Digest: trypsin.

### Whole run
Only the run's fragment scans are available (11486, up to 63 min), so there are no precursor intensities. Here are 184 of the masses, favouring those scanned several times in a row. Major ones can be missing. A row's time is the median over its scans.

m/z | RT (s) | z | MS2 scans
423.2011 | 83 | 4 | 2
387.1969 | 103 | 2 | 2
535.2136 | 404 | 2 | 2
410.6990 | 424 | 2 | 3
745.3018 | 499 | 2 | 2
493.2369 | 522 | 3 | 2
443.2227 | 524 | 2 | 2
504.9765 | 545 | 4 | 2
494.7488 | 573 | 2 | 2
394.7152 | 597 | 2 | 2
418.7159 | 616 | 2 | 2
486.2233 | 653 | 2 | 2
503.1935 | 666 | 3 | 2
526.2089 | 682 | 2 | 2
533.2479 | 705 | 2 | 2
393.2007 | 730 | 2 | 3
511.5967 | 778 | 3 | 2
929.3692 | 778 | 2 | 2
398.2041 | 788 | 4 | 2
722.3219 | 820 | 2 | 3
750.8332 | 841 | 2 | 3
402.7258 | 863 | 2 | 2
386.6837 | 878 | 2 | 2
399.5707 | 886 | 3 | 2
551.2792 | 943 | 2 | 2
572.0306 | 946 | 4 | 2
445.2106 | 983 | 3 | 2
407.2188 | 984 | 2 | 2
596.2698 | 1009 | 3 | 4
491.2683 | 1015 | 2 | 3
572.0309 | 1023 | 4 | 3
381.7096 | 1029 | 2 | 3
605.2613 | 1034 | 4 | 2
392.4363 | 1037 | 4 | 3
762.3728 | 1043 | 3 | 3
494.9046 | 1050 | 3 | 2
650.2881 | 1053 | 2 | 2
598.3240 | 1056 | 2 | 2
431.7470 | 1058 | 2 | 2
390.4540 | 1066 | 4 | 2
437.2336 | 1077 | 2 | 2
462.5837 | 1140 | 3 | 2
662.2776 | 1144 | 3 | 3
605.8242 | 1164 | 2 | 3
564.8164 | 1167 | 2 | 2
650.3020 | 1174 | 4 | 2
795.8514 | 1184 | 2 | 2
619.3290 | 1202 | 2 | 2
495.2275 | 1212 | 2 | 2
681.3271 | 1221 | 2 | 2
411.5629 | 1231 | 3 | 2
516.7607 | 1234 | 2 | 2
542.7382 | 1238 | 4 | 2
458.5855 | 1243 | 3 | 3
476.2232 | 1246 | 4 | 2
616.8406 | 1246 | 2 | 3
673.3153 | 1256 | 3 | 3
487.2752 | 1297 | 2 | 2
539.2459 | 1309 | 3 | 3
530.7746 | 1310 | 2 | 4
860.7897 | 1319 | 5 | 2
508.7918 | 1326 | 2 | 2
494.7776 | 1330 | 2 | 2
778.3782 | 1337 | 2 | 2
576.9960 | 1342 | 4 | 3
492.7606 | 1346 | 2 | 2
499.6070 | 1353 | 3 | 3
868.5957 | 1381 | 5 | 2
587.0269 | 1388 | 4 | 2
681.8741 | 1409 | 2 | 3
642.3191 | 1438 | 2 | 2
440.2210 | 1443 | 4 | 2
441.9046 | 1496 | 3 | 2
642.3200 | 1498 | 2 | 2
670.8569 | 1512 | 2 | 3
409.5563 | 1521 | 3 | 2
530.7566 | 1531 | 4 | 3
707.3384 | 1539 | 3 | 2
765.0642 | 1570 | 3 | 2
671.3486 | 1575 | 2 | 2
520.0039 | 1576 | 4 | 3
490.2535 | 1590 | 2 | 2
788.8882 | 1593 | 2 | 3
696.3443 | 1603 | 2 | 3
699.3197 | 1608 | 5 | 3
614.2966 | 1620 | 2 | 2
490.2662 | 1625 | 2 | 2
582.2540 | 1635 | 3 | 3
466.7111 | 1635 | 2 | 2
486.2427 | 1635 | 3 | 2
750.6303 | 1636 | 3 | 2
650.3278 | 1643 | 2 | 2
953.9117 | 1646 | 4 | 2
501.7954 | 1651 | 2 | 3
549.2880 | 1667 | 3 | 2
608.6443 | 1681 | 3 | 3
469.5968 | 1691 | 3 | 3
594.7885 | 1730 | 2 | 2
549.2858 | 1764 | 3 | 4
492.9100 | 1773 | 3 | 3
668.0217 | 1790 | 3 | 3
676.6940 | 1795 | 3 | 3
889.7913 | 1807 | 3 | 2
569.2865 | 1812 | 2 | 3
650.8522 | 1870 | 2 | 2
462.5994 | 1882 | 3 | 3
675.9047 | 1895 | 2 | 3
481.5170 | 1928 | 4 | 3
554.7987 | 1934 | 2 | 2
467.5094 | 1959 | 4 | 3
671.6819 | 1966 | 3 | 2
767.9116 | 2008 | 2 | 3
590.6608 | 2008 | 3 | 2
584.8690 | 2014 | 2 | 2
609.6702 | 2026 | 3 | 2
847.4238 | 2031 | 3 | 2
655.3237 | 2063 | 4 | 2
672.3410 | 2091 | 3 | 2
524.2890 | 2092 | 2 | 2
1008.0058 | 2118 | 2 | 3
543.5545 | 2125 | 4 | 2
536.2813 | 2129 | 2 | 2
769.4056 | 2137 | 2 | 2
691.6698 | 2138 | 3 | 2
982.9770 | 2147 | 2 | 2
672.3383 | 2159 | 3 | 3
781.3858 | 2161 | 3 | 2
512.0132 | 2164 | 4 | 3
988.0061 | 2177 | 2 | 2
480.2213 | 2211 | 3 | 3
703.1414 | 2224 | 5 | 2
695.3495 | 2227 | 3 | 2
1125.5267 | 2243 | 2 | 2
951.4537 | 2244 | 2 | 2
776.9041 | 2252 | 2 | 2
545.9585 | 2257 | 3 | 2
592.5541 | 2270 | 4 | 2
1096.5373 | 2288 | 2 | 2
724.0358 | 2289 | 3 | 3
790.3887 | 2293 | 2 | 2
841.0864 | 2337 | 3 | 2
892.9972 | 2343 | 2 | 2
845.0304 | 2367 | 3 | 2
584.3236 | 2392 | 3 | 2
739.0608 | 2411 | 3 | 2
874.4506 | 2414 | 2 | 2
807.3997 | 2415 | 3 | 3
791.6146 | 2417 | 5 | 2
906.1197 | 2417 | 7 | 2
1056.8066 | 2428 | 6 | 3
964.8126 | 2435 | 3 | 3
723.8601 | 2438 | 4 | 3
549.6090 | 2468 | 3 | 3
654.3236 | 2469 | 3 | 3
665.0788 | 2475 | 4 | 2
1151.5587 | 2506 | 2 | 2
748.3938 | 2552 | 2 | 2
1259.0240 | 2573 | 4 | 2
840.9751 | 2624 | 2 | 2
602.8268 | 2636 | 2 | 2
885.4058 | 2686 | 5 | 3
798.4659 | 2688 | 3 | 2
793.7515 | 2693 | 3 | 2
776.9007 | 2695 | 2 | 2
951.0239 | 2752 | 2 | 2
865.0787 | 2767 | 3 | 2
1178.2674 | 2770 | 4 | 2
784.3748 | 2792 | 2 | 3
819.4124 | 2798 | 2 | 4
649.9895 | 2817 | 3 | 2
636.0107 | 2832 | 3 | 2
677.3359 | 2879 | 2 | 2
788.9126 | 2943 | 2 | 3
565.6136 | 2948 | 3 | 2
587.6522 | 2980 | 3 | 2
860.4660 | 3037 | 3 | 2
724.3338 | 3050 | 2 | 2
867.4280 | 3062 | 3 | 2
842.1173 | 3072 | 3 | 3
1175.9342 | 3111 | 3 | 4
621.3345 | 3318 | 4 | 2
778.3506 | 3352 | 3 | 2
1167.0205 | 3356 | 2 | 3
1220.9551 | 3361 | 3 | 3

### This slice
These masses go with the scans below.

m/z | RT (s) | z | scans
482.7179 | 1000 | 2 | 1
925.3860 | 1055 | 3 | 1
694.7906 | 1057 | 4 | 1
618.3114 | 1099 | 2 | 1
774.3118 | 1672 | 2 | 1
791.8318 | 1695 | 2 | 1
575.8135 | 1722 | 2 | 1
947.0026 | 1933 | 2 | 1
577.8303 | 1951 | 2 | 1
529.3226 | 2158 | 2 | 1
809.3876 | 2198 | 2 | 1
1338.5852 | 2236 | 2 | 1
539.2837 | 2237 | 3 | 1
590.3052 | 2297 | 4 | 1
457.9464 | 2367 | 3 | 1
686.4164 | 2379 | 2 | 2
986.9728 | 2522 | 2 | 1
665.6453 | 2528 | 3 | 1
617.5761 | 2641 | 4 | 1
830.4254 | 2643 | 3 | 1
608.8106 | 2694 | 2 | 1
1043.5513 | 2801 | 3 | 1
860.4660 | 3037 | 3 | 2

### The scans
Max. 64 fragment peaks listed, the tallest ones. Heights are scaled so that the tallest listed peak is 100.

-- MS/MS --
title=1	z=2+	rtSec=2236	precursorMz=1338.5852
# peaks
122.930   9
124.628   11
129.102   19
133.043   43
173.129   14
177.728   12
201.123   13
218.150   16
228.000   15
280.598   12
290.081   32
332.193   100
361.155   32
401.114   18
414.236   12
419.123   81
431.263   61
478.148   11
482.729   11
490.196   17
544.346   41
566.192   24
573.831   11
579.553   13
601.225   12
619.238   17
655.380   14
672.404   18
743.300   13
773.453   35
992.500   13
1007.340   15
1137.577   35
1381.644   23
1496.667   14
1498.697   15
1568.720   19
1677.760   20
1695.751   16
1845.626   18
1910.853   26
Ion assignments: 129.102: y1-18, 133.043: imm(C(cam)), 173.129: a2, 201.123: b2, 218.150: y2, 290.081: int C[Carbamidomethyl]E, 332.193: y3, 361.155: b3, 401.114: int C[Carbamidomethyl]EE-18, 414.236: y4-17, 419.123: int C[Carbamidomethyl]EE, 431.263: y4, 490.196: b4, 544.346: y5, 566.192: int C[Carbamidomethyl]EEF, 601.225: b5-18, 619.238: b5, 655.380: y6-17, 672.404: y6, 773.453: y7, 1137.577: y10, 1381.644: y12, 1496.667: y13, 1677.760: y15-18, 1695.751: y15, 1910.853: y17
Likeliest peptide: SIC[Carbamidomethyl]EEFSQQADDEGC[Carbamidomethyl]FTQLVNAK (almost certain, 99%)

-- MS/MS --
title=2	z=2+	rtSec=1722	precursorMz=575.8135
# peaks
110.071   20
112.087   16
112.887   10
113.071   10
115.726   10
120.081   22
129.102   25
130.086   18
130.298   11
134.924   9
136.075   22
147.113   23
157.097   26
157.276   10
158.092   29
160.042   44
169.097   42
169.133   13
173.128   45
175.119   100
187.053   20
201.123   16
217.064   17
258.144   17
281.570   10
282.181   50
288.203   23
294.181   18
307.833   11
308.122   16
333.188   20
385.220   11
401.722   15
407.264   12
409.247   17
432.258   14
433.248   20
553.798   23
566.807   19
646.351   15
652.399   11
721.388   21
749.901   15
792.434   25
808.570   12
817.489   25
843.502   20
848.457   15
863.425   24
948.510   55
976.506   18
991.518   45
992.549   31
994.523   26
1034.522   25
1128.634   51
Ion assignments: 112.087: imm(R-17), 129.102: a2, 157.097: b2, 158.092: y1-17, 175.119: y1, 288.203: y2, 308.122: b3, 385.220: y3-17, 566.807: precursor-18(2+), 843.502: y7, 863.425: b8, 948.510: a9, 976.506: b9, 994.523: y8, 1034.522: y9-17
Likeliest peptide: VGETLNLNLR and a sodium ion in place of a proton (+21.982 Da), position not fixed by the fragments (less likely, 30%)

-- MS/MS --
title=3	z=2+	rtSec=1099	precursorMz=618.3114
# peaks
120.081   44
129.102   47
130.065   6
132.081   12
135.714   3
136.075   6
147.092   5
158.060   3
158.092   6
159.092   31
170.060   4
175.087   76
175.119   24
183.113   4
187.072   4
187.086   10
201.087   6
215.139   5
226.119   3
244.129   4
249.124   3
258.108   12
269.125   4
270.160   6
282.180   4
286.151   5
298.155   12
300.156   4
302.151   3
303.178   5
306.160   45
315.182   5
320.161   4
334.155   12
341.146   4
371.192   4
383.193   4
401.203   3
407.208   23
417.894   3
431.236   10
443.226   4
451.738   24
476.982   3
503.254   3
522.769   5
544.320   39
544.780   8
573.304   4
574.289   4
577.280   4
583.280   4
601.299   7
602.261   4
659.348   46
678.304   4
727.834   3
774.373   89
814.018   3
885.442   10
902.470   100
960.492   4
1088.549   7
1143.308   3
Ion assignments: 120.081: imm(F), 158.092: y1-17, 159.092: imm(W), 175.119: y1, 244.129: int KD, 286.151: y2-17, 303.178: y2, 306.160: a2, 315.182: int WK, 334.155: b2, 431.236: y3, 443.226: y7-17(2+), 451.738: y7(2+), 544.320: y4, 544.780: y8(2+), 577.280: b4, 659.348: y5, 774.373: y6, 885.442: y7-17, 902.470: y7, 1088.549: y8
Likeliest peptide: FWKDDLQQR (almost certain, 99%)

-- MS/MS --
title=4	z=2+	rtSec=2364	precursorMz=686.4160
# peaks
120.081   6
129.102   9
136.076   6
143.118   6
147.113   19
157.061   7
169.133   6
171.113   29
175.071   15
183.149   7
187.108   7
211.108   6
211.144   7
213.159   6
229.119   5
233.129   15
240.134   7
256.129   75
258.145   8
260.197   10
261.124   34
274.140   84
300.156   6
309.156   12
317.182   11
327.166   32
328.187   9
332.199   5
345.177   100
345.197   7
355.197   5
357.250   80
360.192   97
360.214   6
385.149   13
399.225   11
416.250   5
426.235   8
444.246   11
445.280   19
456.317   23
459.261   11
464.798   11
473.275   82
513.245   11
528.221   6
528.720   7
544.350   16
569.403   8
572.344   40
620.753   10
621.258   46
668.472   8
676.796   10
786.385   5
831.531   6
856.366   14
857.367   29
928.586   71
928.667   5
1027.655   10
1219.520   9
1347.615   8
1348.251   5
Ion assignments: 129.102: y1-18, 136.076: imm(Y), 143.118: int VA-28, 147.113: y1, 157.061: b2-18, 171.113: int VA, 175.071: b2, 183.149: int PL-28, 187.108: int SV, 211.144: int PL, 213.159: int VI, 233.129: int PY-28, 240.134: int SVA-18, 256.129: b3-18, 258.145: int SVA, 260.197: y2, 261.124: int PY, 274.140: b3, 317.182: a4, 327.166: b4-18, 345.177: b4, 357.250: y3, 360.192: int VPY, 416.250: a5, 426.235: b5-18, 444.246: b5, 456.317: y4, 459.261: int VPYV, 464.798: y8(2+), 473.275: int PYVI, 569.403: y5, 572.344: int PYVIV, 668.472: y6, 831.531: y7, 928.586: y8, 1027.655: y9
Likeliest peptide: SSVAVPYVIVPLK (almost certain, 99%)

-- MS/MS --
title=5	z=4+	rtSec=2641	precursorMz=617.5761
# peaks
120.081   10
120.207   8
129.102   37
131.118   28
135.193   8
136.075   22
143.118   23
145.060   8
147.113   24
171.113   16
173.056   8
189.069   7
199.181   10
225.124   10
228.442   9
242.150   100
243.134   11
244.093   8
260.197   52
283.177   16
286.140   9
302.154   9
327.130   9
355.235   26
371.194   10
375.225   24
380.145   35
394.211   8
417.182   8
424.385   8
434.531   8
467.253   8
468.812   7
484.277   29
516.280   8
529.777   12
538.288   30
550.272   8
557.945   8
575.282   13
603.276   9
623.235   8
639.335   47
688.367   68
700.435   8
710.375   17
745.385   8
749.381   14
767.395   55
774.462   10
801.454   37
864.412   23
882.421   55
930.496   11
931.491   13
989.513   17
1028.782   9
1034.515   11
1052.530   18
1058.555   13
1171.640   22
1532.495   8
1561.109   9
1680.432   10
Ion assignments: 129.102: y1-18, 136.075: imm(Y), 143.118: int GL-28, 145.060: int DG-28, 147.113: y1, 171.113: int GL, 173.056: int DG, 189.069: int MG, 225.124: b2-17, 242.150: b2, 243.134: int LE, 244.093: int DGA, 260.197: y2, 283.177: int PGK, 286.140: int GLD, 302.154: int IMG, 355.235: b3, 371.194: int QLE, 375.225: y3, 380.145: int TYD, 417.182: int MGLD, 467.253: b4-17, 484.277: b4, 529.777: b9(2+), 538.288: y4, 575.282: int PGKEY, 639.335: y5, 688.367: int PGKEYL, 710.375: y6, 749.381: y7-18, 767.395: y7, 864.412: y8-18, 882.421: y8, 1034.515: y10-18, 1052.530: y10, 1058.555: b9, 1171.640: b10
Likeliest peptide: LQLEPGKEYLIMGLDGATYDLK (almost certain, 99%)

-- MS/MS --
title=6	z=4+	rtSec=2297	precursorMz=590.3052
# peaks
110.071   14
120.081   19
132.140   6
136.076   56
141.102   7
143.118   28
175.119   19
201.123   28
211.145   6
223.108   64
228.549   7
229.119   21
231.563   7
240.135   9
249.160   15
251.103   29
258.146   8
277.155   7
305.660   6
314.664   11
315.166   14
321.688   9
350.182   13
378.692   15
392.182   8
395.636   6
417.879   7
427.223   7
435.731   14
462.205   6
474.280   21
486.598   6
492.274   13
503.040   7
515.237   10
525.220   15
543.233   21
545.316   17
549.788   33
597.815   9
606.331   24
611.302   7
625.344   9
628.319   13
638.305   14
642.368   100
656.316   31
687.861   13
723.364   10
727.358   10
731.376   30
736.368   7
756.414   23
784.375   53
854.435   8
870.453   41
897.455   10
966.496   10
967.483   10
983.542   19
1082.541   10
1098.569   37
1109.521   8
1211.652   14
Ion assignments: 110.071: imm(H), 120.081: imm(F), 136.076: imm(Y), 175.119: y1, 201.123: int LS, 223.108: int SY-28, 229.119: int LD, 240.135: int GLS-18, 249.160: int YL-28, 251.103: int SY, 258.146: int GLS, 277.155: int YL, 321.688: y6(2+), 392.182: int YLD, 427.223: y8-17(2+), 435.731: y8(2+), 474.280: y4, 492.274: y9(2+), 515.237: a6, 525.220: b6-18, 543.233: b6, 545.316: y5, 549.788: y10(2+), 597.815: y11-17(2+), 606.331: y11(2+), 625.344: y6-17, 628.319: a7, 638.305: b7-18, 642.368: y6, 656.316: b7, 687.861: y12(2+), 727.358: b8, 731.376: y13(2+), 756.414: y7, 784.375: b9, 870.453: y8, 897.455: b10, 983.542: y9, 1098.569: y10, 1211.652: y11
Likeliest peptide: GGHSGFLAGLSYLDLNNPAGNKR (almost certain, 99%)

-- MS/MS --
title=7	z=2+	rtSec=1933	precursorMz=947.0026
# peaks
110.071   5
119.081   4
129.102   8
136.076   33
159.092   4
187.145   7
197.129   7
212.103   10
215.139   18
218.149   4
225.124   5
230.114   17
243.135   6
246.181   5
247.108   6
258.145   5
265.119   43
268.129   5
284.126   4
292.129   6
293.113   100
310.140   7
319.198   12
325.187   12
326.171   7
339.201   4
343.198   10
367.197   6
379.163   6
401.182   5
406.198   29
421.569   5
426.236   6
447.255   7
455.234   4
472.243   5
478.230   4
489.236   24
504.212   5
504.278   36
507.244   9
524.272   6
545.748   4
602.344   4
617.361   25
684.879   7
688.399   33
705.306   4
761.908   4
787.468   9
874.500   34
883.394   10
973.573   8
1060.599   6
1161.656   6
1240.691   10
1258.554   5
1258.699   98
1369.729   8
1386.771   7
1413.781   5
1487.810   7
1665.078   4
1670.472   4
Ion assignments: 129.102: y1-18, 136.076: imm(Y), 187.145: int LT-28, 197.129: int LT-18, 212.103: int TQ-18, 215.139: int LT, 218.149: y2, 225.124: int EL-18, 230.114: int TQ, 243.135: int EL, 258.145: int SVA, 265.119: a2, 293.113: b2, 319.198: y3, 325.187: int LTQ-18, 343.198: int LTQ, 406.198: b3, 447.255: y4, 472.243: int ELTQ, 489.236: b4-18, 504.278: y5, 507.244: b4, 617.361: y6, 684.879: y14-18(2+), 688.399: y7, 787.468: y8, 874.500: y9, 973.573: y10, 1060.599: y11, 1161.656: y12, 1240.691: y13-18, 1258.699: y13, 1369.729: y14-17, 1386.771: y14, 1487.810: y15
Likeliest peptide: YELTQPTSVSVALGQTAK (almost certain, 99%)

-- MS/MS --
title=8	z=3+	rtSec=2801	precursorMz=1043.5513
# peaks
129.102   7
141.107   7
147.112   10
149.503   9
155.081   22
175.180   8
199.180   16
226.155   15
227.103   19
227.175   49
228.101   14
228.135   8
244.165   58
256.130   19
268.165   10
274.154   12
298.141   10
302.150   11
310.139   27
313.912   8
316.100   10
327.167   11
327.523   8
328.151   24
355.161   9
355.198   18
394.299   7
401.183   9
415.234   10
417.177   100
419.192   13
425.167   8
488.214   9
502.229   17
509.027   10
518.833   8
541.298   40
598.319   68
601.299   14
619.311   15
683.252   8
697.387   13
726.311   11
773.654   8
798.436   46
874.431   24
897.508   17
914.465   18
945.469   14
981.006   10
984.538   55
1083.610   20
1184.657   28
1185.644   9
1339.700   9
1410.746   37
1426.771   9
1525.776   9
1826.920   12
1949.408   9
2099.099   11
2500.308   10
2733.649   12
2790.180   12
Ion assignments: 129.102: y1-18, 147.112: y1, 155.081: int PG, 199.180: a2, 226.155: y2-18, 227.103: int PE, 227.175: b2, 244.165: y2, 256.130: int PGT, 268.165: int LPG, 298.141: int PAE, 302.150: int PGF, 310.139: int PET-18, 327.167: int TAPG, 328.151: int PET, 355.161: int GPAE, 355.198: y3-18, 417.177: int PGFD, 419.192: int PGTY, 541.298: y5, 598.319: y6, 619.311: int PGTYTV, 697.387: y7, 798.436: y8, 897.508: y9, 984.538: y10, 1083.610: y11, 1184.657: y12, 1410.746: y14, 1525.776: y15, 1826.920: y18
Likeliest peptide: LLLPGTYTVTATAPGFDPETVSVTVGPAEPK (highly likely, 90%)

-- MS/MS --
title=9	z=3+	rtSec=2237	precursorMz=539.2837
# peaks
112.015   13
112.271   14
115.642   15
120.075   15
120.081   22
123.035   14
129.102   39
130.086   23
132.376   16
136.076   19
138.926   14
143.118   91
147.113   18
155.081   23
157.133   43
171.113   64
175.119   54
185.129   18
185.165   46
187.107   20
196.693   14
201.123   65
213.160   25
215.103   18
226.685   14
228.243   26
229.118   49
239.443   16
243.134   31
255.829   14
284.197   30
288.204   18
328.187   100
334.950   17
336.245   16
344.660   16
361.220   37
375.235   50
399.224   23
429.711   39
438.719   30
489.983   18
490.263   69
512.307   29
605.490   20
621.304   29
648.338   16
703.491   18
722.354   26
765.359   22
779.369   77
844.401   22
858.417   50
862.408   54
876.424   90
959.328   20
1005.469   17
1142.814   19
Ion assignments: 143.118: a2, 155.081: int PG, 171.113: b2, 175.119: y1, 185.165: int VL-28, 187.107: int VD-28, 201.123: int SI, 213.160: int VL, 215.103: int VD, 229.118: int DL, 243.134: int LE, 284.197: b3, 288.204: y2, 328.187: int LVD, 375.235: y3, 429.711: y8-18(2+), 438.719: y8(2+), 490.263: y4, 621.304: y5, 722.354: y6, 779.369: y7, 858.417: y8-18, 876.424: y8, 1005.469: y9
Likeliest peptide: AVLVDLEPGTMDSIR (almost certain, 99%)

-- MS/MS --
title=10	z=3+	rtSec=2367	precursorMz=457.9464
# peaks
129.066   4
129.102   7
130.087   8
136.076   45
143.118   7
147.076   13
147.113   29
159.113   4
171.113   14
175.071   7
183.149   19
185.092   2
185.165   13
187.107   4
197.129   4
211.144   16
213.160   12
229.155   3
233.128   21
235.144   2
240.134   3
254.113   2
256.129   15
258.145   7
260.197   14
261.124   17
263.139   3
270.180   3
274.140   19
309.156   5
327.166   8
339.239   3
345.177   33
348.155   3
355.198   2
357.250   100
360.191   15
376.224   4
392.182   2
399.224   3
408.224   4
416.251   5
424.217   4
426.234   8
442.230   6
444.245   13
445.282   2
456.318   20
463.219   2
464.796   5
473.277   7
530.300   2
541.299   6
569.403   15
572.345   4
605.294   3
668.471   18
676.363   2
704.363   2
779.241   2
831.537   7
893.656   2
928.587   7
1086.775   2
Same neutral mass as scan 4, in a different charge state and at about the same time. The peaks in common include scan 4's y2, y3, y4, y5, y6, y7, y8 and y8(2+).
Ion assignments: 129.102: y1-18, 130.087: y1-17, 136.076: imm(Y), 143.118: int VA-28, 147.076: a2, 147.113: y1, 159.113: int SV-28, 171.113: int VA, 175.071: b2, 183.149: int PL-28, 185.165: int VI-28, 187.107: int SV, 197.129: int VP, 211.144: int PL, 213.160: int VI, 233.128: int PY-28, 235.144: int YV-28, 240.134: int SVA-18, 256.129: b3-18, 258.145: int SVA, 260.197: y2, 261.124: int PY, 263.139: int YV, 270.180: int VAV, 274.140: b3, 327.166: b4-18, 339.239: y3-18, 345.177: b4, 357.250: y3, 360.191: int VPY, 376.224: int YVI, 416.251: a5, 426.234: b5-18, 444.245: b5, 456.318: y4, 464.796: y8(2+), 473.277: int PYVI, 541.299: b6, 569.403: y5, 572.345: int PYVIV, 668.471: y6, 676.363: a7, 704.363: b7, 831.537: y7, 928.587: y8
Likeliest peptide: SSVAVPYVIVPLK (almost certain, 99%)

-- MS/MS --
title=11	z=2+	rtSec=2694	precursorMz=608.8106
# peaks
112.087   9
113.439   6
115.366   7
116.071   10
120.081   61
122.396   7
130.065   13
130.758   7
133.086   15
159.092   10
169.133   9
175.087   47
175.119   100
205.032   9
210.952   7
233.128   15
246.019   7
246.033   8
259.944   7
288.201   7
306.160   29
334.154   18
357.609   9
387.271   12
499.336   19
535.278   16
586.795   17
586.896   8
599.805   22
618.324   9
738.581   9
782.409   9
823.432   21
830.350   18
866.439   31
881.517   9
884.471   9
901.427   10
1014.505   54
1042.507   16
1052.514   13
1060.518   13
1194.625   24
Ion assignments: 112.087: imm(R-17), 120.081: imm(F), 159.092: imm(W), 175.119: y1, 288.201: y2, 306.160: a2, 334.154: b2, 387.271: y3, 535.278: y8(2+), 599.805: precursor-18(2+), 618.324: y5-17, 782.409: y6, 830.350: b6, 866.439: y7-17, 1014.505: a8, 1042.507: b8, 1052.514: y8-17
Likeliest peptide: FWTFPEVLR + a sodium ion in place of a proton (+21.982 Da) (site open) (highly likely, 90%)

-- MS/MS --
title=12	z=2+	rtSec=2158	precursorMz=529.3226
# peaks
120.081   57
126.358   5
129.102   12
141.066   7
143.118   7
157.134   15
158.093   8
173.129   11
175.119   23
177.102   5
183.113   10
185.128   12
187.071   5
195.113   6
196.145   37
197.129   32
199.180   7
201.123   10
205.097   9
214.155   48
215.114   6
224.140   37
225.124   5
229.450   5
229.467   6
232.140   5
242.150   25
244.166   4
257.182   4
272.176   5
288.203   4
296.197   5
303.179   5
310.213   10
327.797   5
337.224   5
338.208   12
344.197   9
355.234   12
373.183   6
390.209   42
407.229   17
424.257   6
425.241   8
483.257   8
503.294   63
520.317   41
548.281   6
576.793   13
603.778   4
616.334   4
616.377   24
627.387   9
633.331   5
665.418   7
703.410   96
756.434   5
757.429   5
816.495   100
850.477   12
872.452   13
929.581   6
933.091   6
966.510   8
Ion assignments: 158.093: y1-17, 173.129: int LS-28, 175.119: y1, 183.113: int LS-18, 201.123: int LS, 214.155: a2, 215.114: y2-17, 224.140: b2-18, 225.124: b2-17, 232.140: y2, 242.150: b2, 303.179: y3, 337.224: b3-18, 338.208: b3-17, 355.234: b3, 373.183: y4-17, 390.209: y4, 424.257: b4-18, 425.241: b4-17, 503.294: y5, 520.317: precursor-18(2+), 616.377: y6, 703.410: y7, 816.495: y8, 929.581: y9
Likeliest peptide: QLLSLLSAGR (almost certain, 99%)

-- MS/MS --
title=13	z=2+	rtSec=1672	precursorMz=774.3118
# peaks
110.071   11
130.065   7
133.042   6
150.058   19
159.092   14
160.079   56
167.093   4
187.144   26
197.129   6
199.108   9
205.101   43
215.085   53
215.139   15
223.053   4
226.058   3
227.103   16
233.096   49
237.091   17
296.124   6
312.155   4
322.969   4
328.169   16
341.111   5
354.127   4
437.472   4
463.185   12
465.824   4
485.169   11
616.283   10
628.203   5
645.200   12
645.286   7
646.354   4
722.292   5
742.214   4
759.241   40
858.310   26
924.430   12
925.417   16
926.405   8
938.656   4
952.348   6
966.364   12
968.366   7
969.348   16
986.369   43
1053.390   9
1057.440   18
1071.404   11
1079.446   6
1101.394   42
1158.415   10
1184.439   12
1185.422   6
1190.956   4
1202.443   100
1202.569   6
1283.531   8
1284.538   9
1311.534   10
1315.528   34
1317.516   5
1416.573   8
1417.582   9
Ion assignments: 133.042: imm(C(cam)), 150.058: y1, 187.144: int TI-28, 197.129: int TI-18, 205.101: a2, 215.085: b2-18, 215.139: int TI, 233.096: b2, 237.091: y2, 328.169: b3-18, 485.169: y4, 645.200: y5, 742.214: y6-17, 759.241: y6, 858.310: y7, 968.366: y8-18, 969.348: y8-17, 986.369: y8, 1101.394: y9, 1184.439: y10-18, 1185.422: y10-17, 1202.443: y10, 1283.531: a11, 1284.538: a11 13C, 1311.534: b11, 1315.528: y11, 1416.573: y12, 1417.582: y12 13C
Likeliest peptide: MTITDQVNC[Carbamidomethyl]PESM plus a sodium ion in place of a proton (+21.982 Da), site not determined (highly likely, 90%)

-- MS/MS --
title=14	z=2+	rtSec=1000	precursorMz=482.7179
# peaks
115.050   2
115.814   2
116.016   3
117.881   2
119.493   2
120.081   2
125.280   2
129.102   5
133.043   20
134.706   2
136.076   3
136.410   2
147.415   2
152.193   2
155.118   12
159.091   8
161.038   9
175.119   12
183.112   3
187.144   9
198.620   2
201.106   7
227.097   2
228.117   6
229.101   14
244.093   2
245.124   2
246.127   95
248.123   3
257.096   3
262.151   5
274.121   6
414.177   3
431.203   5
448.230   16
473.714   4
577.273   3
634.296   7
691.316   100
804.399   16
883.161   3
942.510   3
Ion assignments: 115.050: int GG, 133.043: a1, 159.091: imm(W), 175.119: y1, 244.093: int GGE, 245.124: y2-17, 246.127: a2, 262.151: y2, 274.121: b2, 431.203: y3-17, 448.230: y3, 473.714: precursor-18(2+), 577.273: y4, 634.296: y5, 691.316: y6, 804.399: y7
Likeliest peptide: C[Carbamidomethyl]LGGEWSR (almost certain, 99%)

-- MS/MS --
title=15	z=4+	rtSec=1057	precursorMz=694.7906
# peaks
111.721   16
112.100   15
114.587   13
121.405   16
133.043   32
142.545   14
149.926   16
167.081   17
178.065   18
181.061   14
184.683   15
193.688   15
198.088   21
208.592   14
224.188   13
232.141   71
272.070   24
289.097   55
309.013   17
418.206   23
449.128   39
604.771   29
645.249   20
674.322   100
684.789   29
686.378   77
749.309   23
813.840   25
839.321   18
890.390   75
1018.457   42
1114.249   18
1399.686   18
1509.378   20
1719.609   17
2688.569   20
Ion assignments: 133.043: a1, 232.141: y2, 272.070: b2-17, 289.097: b2, 418.206: y4, 449.128: b3, 604.771: b11(2+), 645.249: b5, 674.322: y7, 684.789: b12(2+), 749.309: b13(2+), 839.321: b7, 890.390: y9, 1018.457: y10
Likeliest peptide: C[Carbamidomethyl]QC[Carbamidomethyl]PVGHQGLAC[Carbamidomethyl]EQ[Deamidated]MQSEGAQADGR as its M+1 isotope (about even, 60%); alternatively C[Carbamidomethyl]QC[Carbamidomethyl]PVGHQGLAC[Carbamidomethyl]EQMQSEGAQADGR as its M+2 isotope (less likely, 30%)
The extra dalton could be deamidation or an isotope peak.

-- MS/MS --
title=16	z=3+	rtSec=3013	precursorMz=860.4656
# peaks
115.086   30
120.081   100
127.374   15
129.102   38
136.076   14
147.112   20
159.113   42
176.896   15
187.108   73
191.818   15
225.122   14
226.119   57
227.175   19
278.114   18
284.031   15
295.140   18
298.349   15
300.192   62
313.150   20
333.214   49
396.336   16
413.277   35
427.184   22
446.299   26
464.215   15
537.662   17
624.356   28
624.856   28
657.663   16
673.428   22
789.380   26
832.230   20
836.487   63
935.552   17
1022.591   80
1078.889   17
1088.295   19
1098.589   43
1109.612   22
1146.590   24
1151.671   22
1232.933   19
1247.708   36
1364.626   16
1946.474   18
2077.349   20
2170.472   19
Ion assignments: 120.081: imm(F), 129.102: y1-18, 136.076: imm(Y), 147.112: y1, 159.113: a2, 187.108: b2, 226.119: int PQ, 227.175: int LL, 278.114: int YN, 295.140: int SPQ-18, 300.192: b3, 313.150: int SPQ, 333.214: y3, 413.277: b4, 427.184: int PEAE, 446.299: y4, 464.215: int SVYN, 624.356: y11(2+), 624.856: y11(2+) 13C, 673.428: y6, 836.487: y7, 935.552: y8, 1022.591: y9, 1098.589: b10, 1247.708: y11
Likeliest peptide: SVLLMKPEAEFSPQSVYNLLSVK (almost certain, 99%)

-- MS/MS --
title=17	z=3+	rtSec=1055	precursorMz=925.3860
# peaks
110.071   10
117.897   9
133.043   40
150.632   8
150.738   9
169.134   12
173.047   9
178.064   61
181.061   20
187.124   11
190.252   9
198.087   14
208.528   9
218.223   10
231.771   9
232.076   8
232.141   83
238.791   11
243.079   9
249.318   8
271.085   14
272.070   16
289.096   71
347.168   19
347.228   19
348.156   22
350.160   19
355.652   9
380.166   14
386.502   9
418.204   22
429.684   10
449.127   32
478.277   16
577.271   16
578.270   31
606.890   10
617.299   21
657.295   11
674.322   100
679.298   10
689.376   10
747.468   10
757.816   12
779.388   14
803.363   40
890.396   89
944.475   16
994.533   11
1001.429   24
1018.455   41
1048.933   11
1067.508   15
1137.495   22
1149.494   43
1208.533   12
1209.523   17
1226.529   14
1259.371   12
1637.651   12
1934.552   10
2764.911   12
Ion assignments: 110.071: imm(H), 133.043: a1, 232.076: int AC[Carbamidomethyl], 232.141: y2, 271.085: b2-18, 272.070: b2-17, 289.096: b2, 347.168: y3, 380.166: int GHQG, 418.204: y4, 449.127: b3, 617.299: y6, 657.295: y7-17, 674.322: y7, 803.363: y8, 890.396: y9, 1001.429: y10-17, 1018.455: y10, 1137.495: b10, 1149.494: y11, 1208.533: b11, 1637.651: y15
Likeliest peptide: C[Carbamidomethyl]QC[Carbamidomethyl]PVGHQGLAC[Carbamidomethyl]EQMQSEGAQADGR (almost certain, 99%)

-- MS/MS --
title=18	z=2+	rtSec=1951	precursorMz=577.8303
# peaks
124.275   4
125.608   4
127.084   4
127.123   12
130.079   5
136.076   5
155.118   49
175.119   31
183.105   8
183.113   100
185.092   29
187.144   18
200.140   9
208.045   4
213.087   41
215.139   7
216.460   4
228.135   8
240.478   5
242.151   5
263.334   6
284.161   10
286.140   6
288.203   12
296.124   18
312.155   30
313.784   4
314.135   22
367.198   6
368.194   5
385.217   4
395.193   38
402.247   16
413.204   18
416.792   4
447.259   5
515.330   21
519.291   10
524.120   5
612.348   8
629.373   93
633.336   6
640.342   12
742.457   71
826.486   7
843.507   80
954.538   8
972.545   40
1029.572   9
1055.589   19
Ion assignments: 155.118: a2, 175.119: y1, 183.113: b2, 187.144: int TL-28, 200.140: int LN-28, 215.139: int TL, 228.135: int LN, 284.161: a3, 288.203: y2, 312.155: b3, 385.217: y3-17, 395.193: b4-18, 402.247: y3, 413.204: b4, 515.330: y4, 612.348: y5-17, 629.373: y5, 742.457: y6, 826.486: y7-17, 843.507: y7, 954.538: y8-18, 972.545: y8, 1029.572: y9
Likeliest peptide: [Delta:H(2)C(2)]-VGETLNLNLR (highly likely, 85%)

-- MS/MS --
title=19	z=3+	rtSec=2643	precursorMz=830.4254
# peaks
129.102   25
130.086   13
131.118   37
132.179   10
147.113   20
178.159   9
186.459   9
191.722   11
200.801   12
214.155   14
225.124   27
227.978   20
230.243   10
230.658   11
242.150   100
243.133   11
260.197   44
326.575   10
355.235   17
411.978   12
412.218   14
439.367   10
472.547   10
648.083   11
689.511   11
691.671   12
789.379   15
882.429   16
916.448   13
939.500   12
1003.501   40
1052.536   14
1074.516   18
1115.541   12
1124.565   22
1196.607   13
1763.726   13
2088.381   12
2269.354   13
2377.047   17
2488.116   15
Ion assignments: 129.102: y1-18, 130.086: y1-17, 147.113: y1, 214.155: a2, 225.124: b2-17, 242.150: b2, 243.133: int LE, 260.197: y2, 355.235: b3, 412.218: int EPGK, 789.379: y7, 1003.501: y18(2+), 1074.516: y10, 1115.541: b20(2+), 1124.565: y20(2+)
Likeliest peptide: LQLEPGKEYLIMGLDGATYDLK with a sodium ion in place of a proton (+21.982 Da); the site is not settled (about even, 40%)

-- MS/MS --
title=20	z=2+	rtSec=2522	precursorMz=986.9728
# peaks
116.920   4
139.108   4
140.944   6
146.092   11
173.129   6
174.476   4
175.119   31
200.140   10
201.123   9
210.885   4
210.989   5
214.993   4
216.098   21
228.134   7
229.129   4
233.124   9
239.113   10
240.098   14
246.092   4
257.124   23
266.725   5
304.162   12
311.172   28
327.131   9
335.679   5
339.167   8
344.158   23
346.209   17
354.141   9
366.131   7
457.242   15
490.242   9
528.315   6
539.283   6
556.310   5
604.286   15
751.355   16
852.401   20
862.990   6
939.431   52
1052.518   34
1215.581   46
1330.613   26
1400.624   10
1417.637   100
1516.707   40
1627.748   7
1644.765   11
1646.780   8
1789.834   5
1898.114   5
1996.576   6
Ion assignments: 173.129: a2, 175.119: y1, 200.140: int QV-28, 201.123: b2, 216.098: int SQ, 228.134: int QV, 229.129: int QQ-28, 257.124: int QQ, 304.162: y2, 311.172: b3-18, 344.158: int SQQ, 366.131: int SDY, 457.242: b4, 490.242: y3, 528.315: a5, 539.283: b5-17, 556.310: b5, 604.286: y4, 751.355: y5, 852.401: y6, 939.431: y7, 1052.518: y8, 1215.581: y9, 1330.613: y10, 1400.624: y11-17, 1417.637: y11, 1516.707: y12, 1627.748: y13-17, 1644.765: y13
Likeliest peptide: LSQQVSDYLSTFNWER (almost certain, 99%)

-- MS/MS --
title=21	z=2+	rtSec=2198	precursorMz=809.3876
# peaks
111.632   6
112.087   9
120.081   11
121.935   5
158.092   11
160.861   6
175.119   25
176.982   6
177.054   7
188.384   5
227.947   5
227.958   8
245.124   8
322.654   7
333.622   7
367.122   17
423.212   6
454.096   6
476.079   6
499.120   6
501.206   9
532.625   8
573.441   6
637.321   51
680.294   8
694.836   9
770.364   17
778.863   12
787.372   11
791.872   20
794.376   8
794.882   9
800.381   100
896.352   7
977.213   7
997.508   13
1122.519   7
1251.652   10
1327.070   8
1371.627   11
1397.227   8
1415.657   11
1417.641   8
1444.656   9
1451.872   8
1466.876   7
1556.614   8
Ion assignments: 112.087: imm(R-17), 120.081: imm(F), 158.092: y1-17, 175.119: y1, 245.124: y2-17, 367.122: b3, 694.836: y12(2+), 800.381: precursor-18(2+), 896.352: b8, 1122.519: b10, 1251.652: y11, 1371.627: y12-17
Likeliest peptide: QTDMQGVNLLFSSR + a sodium ion in place of a proton (+21.982 Da) (site open) (about even, 40%)

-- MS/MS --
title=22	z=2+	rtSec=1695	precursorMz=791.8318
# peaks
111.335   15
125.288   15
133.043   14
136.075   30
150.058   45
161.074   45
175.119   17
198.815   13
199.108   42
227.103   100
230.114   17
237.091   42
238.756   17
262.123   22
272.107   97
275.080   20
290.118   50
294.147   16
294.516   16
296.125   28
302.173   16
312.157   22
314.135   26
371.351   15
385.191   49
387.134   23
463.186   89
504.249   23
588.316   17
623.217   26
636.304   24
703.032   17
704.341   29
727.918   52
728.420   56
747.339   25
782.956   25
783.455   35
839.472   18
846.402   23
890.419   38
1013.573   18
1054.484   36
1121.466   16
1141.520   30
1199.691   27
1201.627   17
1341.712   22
Ion assignments: 133.043: imm(C(cam)), 150.058: y1, 161.074: a1, 237.091: y2, 262.123: a2, 272.107: b2-18, 290.118: b2, 296.125: int PES-18, 314.135: int PES, 385.191: b3-18, 387.134: int C[Carbamidomethyl]PE, 463.186: y4, 504.249: b4, 623.217: y5, 747.339: b6, 846.402: b7
Likeliest peptide: [Carbamidomethyl]-MTITDQVNC[Carbamidomethyl]PESM (more likely than not, 65%); alternatively M[Carbamidomethyl]TITDQVNC[Carbamidomethyl]PESM (less likely, 5%)
Positional isomers that this scan does not fully resolve.

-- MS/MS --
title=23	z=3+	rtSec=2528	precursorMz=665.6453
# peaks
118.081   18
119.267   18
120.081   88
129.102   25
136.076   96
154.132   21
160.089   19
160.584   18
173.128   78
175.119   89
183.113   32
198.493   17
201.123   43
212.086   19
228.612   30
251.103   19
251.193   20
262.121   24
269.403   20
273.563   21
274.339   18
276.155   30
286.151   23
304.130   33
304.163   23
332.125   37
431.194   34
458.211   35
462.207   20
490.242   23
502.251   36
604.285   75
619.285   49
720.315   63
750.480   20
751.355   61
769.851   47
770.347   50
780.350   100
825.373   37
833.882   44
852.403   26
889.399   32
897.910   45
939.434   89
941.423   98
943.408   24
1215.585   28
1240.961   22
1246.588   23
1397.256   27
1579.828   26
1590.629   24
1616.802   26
Against scan 20, this peptide measures about 21.98 Da heavier. Recurring here: scan 20's y1, y2, y3, y4, y5, y6, y7 and y9.
Ion assignments: 120.081: imm(F), 136.076: imm(Y), 173.128: a2, 175.119: y1, 183.113: b2-18, 201.123: b2, 262.121: int FN, 286.151: y2-18, 304.163: y2, 490.242: y3, 604.285: y4, 720.315: y11(2+), 751.355: y5, 769.851: y12(2+), 770.347: y12(2+) 13C, 780.350: b7, 825.373: y13-17(2+), 833.882: y13(2+), 852.403: y6, 889.399: y14-17(2+), 897.910: y14(2+), 939.434: y7, 941.423: y15(2+), 943.408: b8, 1215.585: y9
Likeliest peptide: LSQQVSDYLSTFNWER and a sodium ion in place of a proton (+21.982 Da), position not fixed by the fragments (highly likely, 90%)

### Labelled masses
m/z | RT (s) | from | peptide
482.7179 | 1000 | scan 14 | C[Carbamidomethyl]LGGEWSR
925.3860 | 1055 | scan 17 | C[Carbamidomethyl]QC[Carbamidomethyl]PVGHQGLAC[Carbamidomethyl]EQMQSEGAQADGR
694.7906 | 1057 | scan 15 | C[Carbamidomethyl]QC[Carbamidomethyl]PVGHQGLAC[Carbamidomethyl]EQ[Deamidated]MQSEGAQADGR as its M+1 isotope (uncertain)
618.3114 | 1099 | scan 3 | FWKDDLQQR
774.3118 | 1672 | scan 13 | MTITDQVNC[Carbamidomethyl]PESM plus a sodium ion in place of a proton (+21.982 Da), site not determined
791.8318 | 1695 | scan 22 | [Carbamidomethyl]-MTITDQVNC[Carbamidomethyl]PESM (uncertain)
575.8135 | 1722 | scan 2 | VGETLNLNLR with a sodium ion in place of a proton (+21.982 Da) (unlocalised) (only a guess)
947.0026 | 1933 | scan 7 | YELTQPTSVSVALGQTAK
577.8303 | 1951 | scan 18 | [Delta:H(2)C(2)]-VGETLNLNLR
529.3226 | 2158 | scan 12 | QLLSLLSAGR
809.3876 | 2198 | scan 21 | QTDMQGVNLLFSSR, carrying a sodium ion in place of a proton (+21.982 Da) at an undetermined site (only a guess)
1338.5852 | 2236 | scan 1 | SIC[Carbamidomethyl]EEFSQQADDEGC[Carbamidomethyl]FTQLVNAK
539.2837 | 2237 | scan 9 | AVLVDLEPGTMDSIR
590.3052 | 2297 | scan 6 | GGHSGFLAGLSYLDLNNPAGNKR
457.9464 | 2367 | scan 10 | SSVAVPYVIVPLK
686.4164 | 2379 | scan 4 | SSVAVPYVIVPLK
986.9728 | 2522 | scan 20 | LSQQVSDYLSTFNWER
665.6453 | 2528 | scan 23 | LSQQVSDYLSTFNWER with a sodium ion in place of a proton (+21.982 Da); the site is not settled
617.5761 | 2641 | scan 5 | LQLEPGKEYLIMGLDGATYDLK
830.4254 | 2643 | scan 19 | LQLEPGKEYLIMGLDGATYDLK + a sodium ion in place of a proton (+21.982 Da) (site open) (only a guess)
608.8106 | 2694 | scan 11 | FWTFPEVLR with a sodium ion in place of a proton (+21.982 Da); the site is not settled
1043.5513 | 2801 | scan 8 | LLLPGTYTVTATAPGFDPETVSVTVGPAEPK
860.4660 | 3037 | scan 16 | SVLLMKPEAEFSPQSVYNLLSVK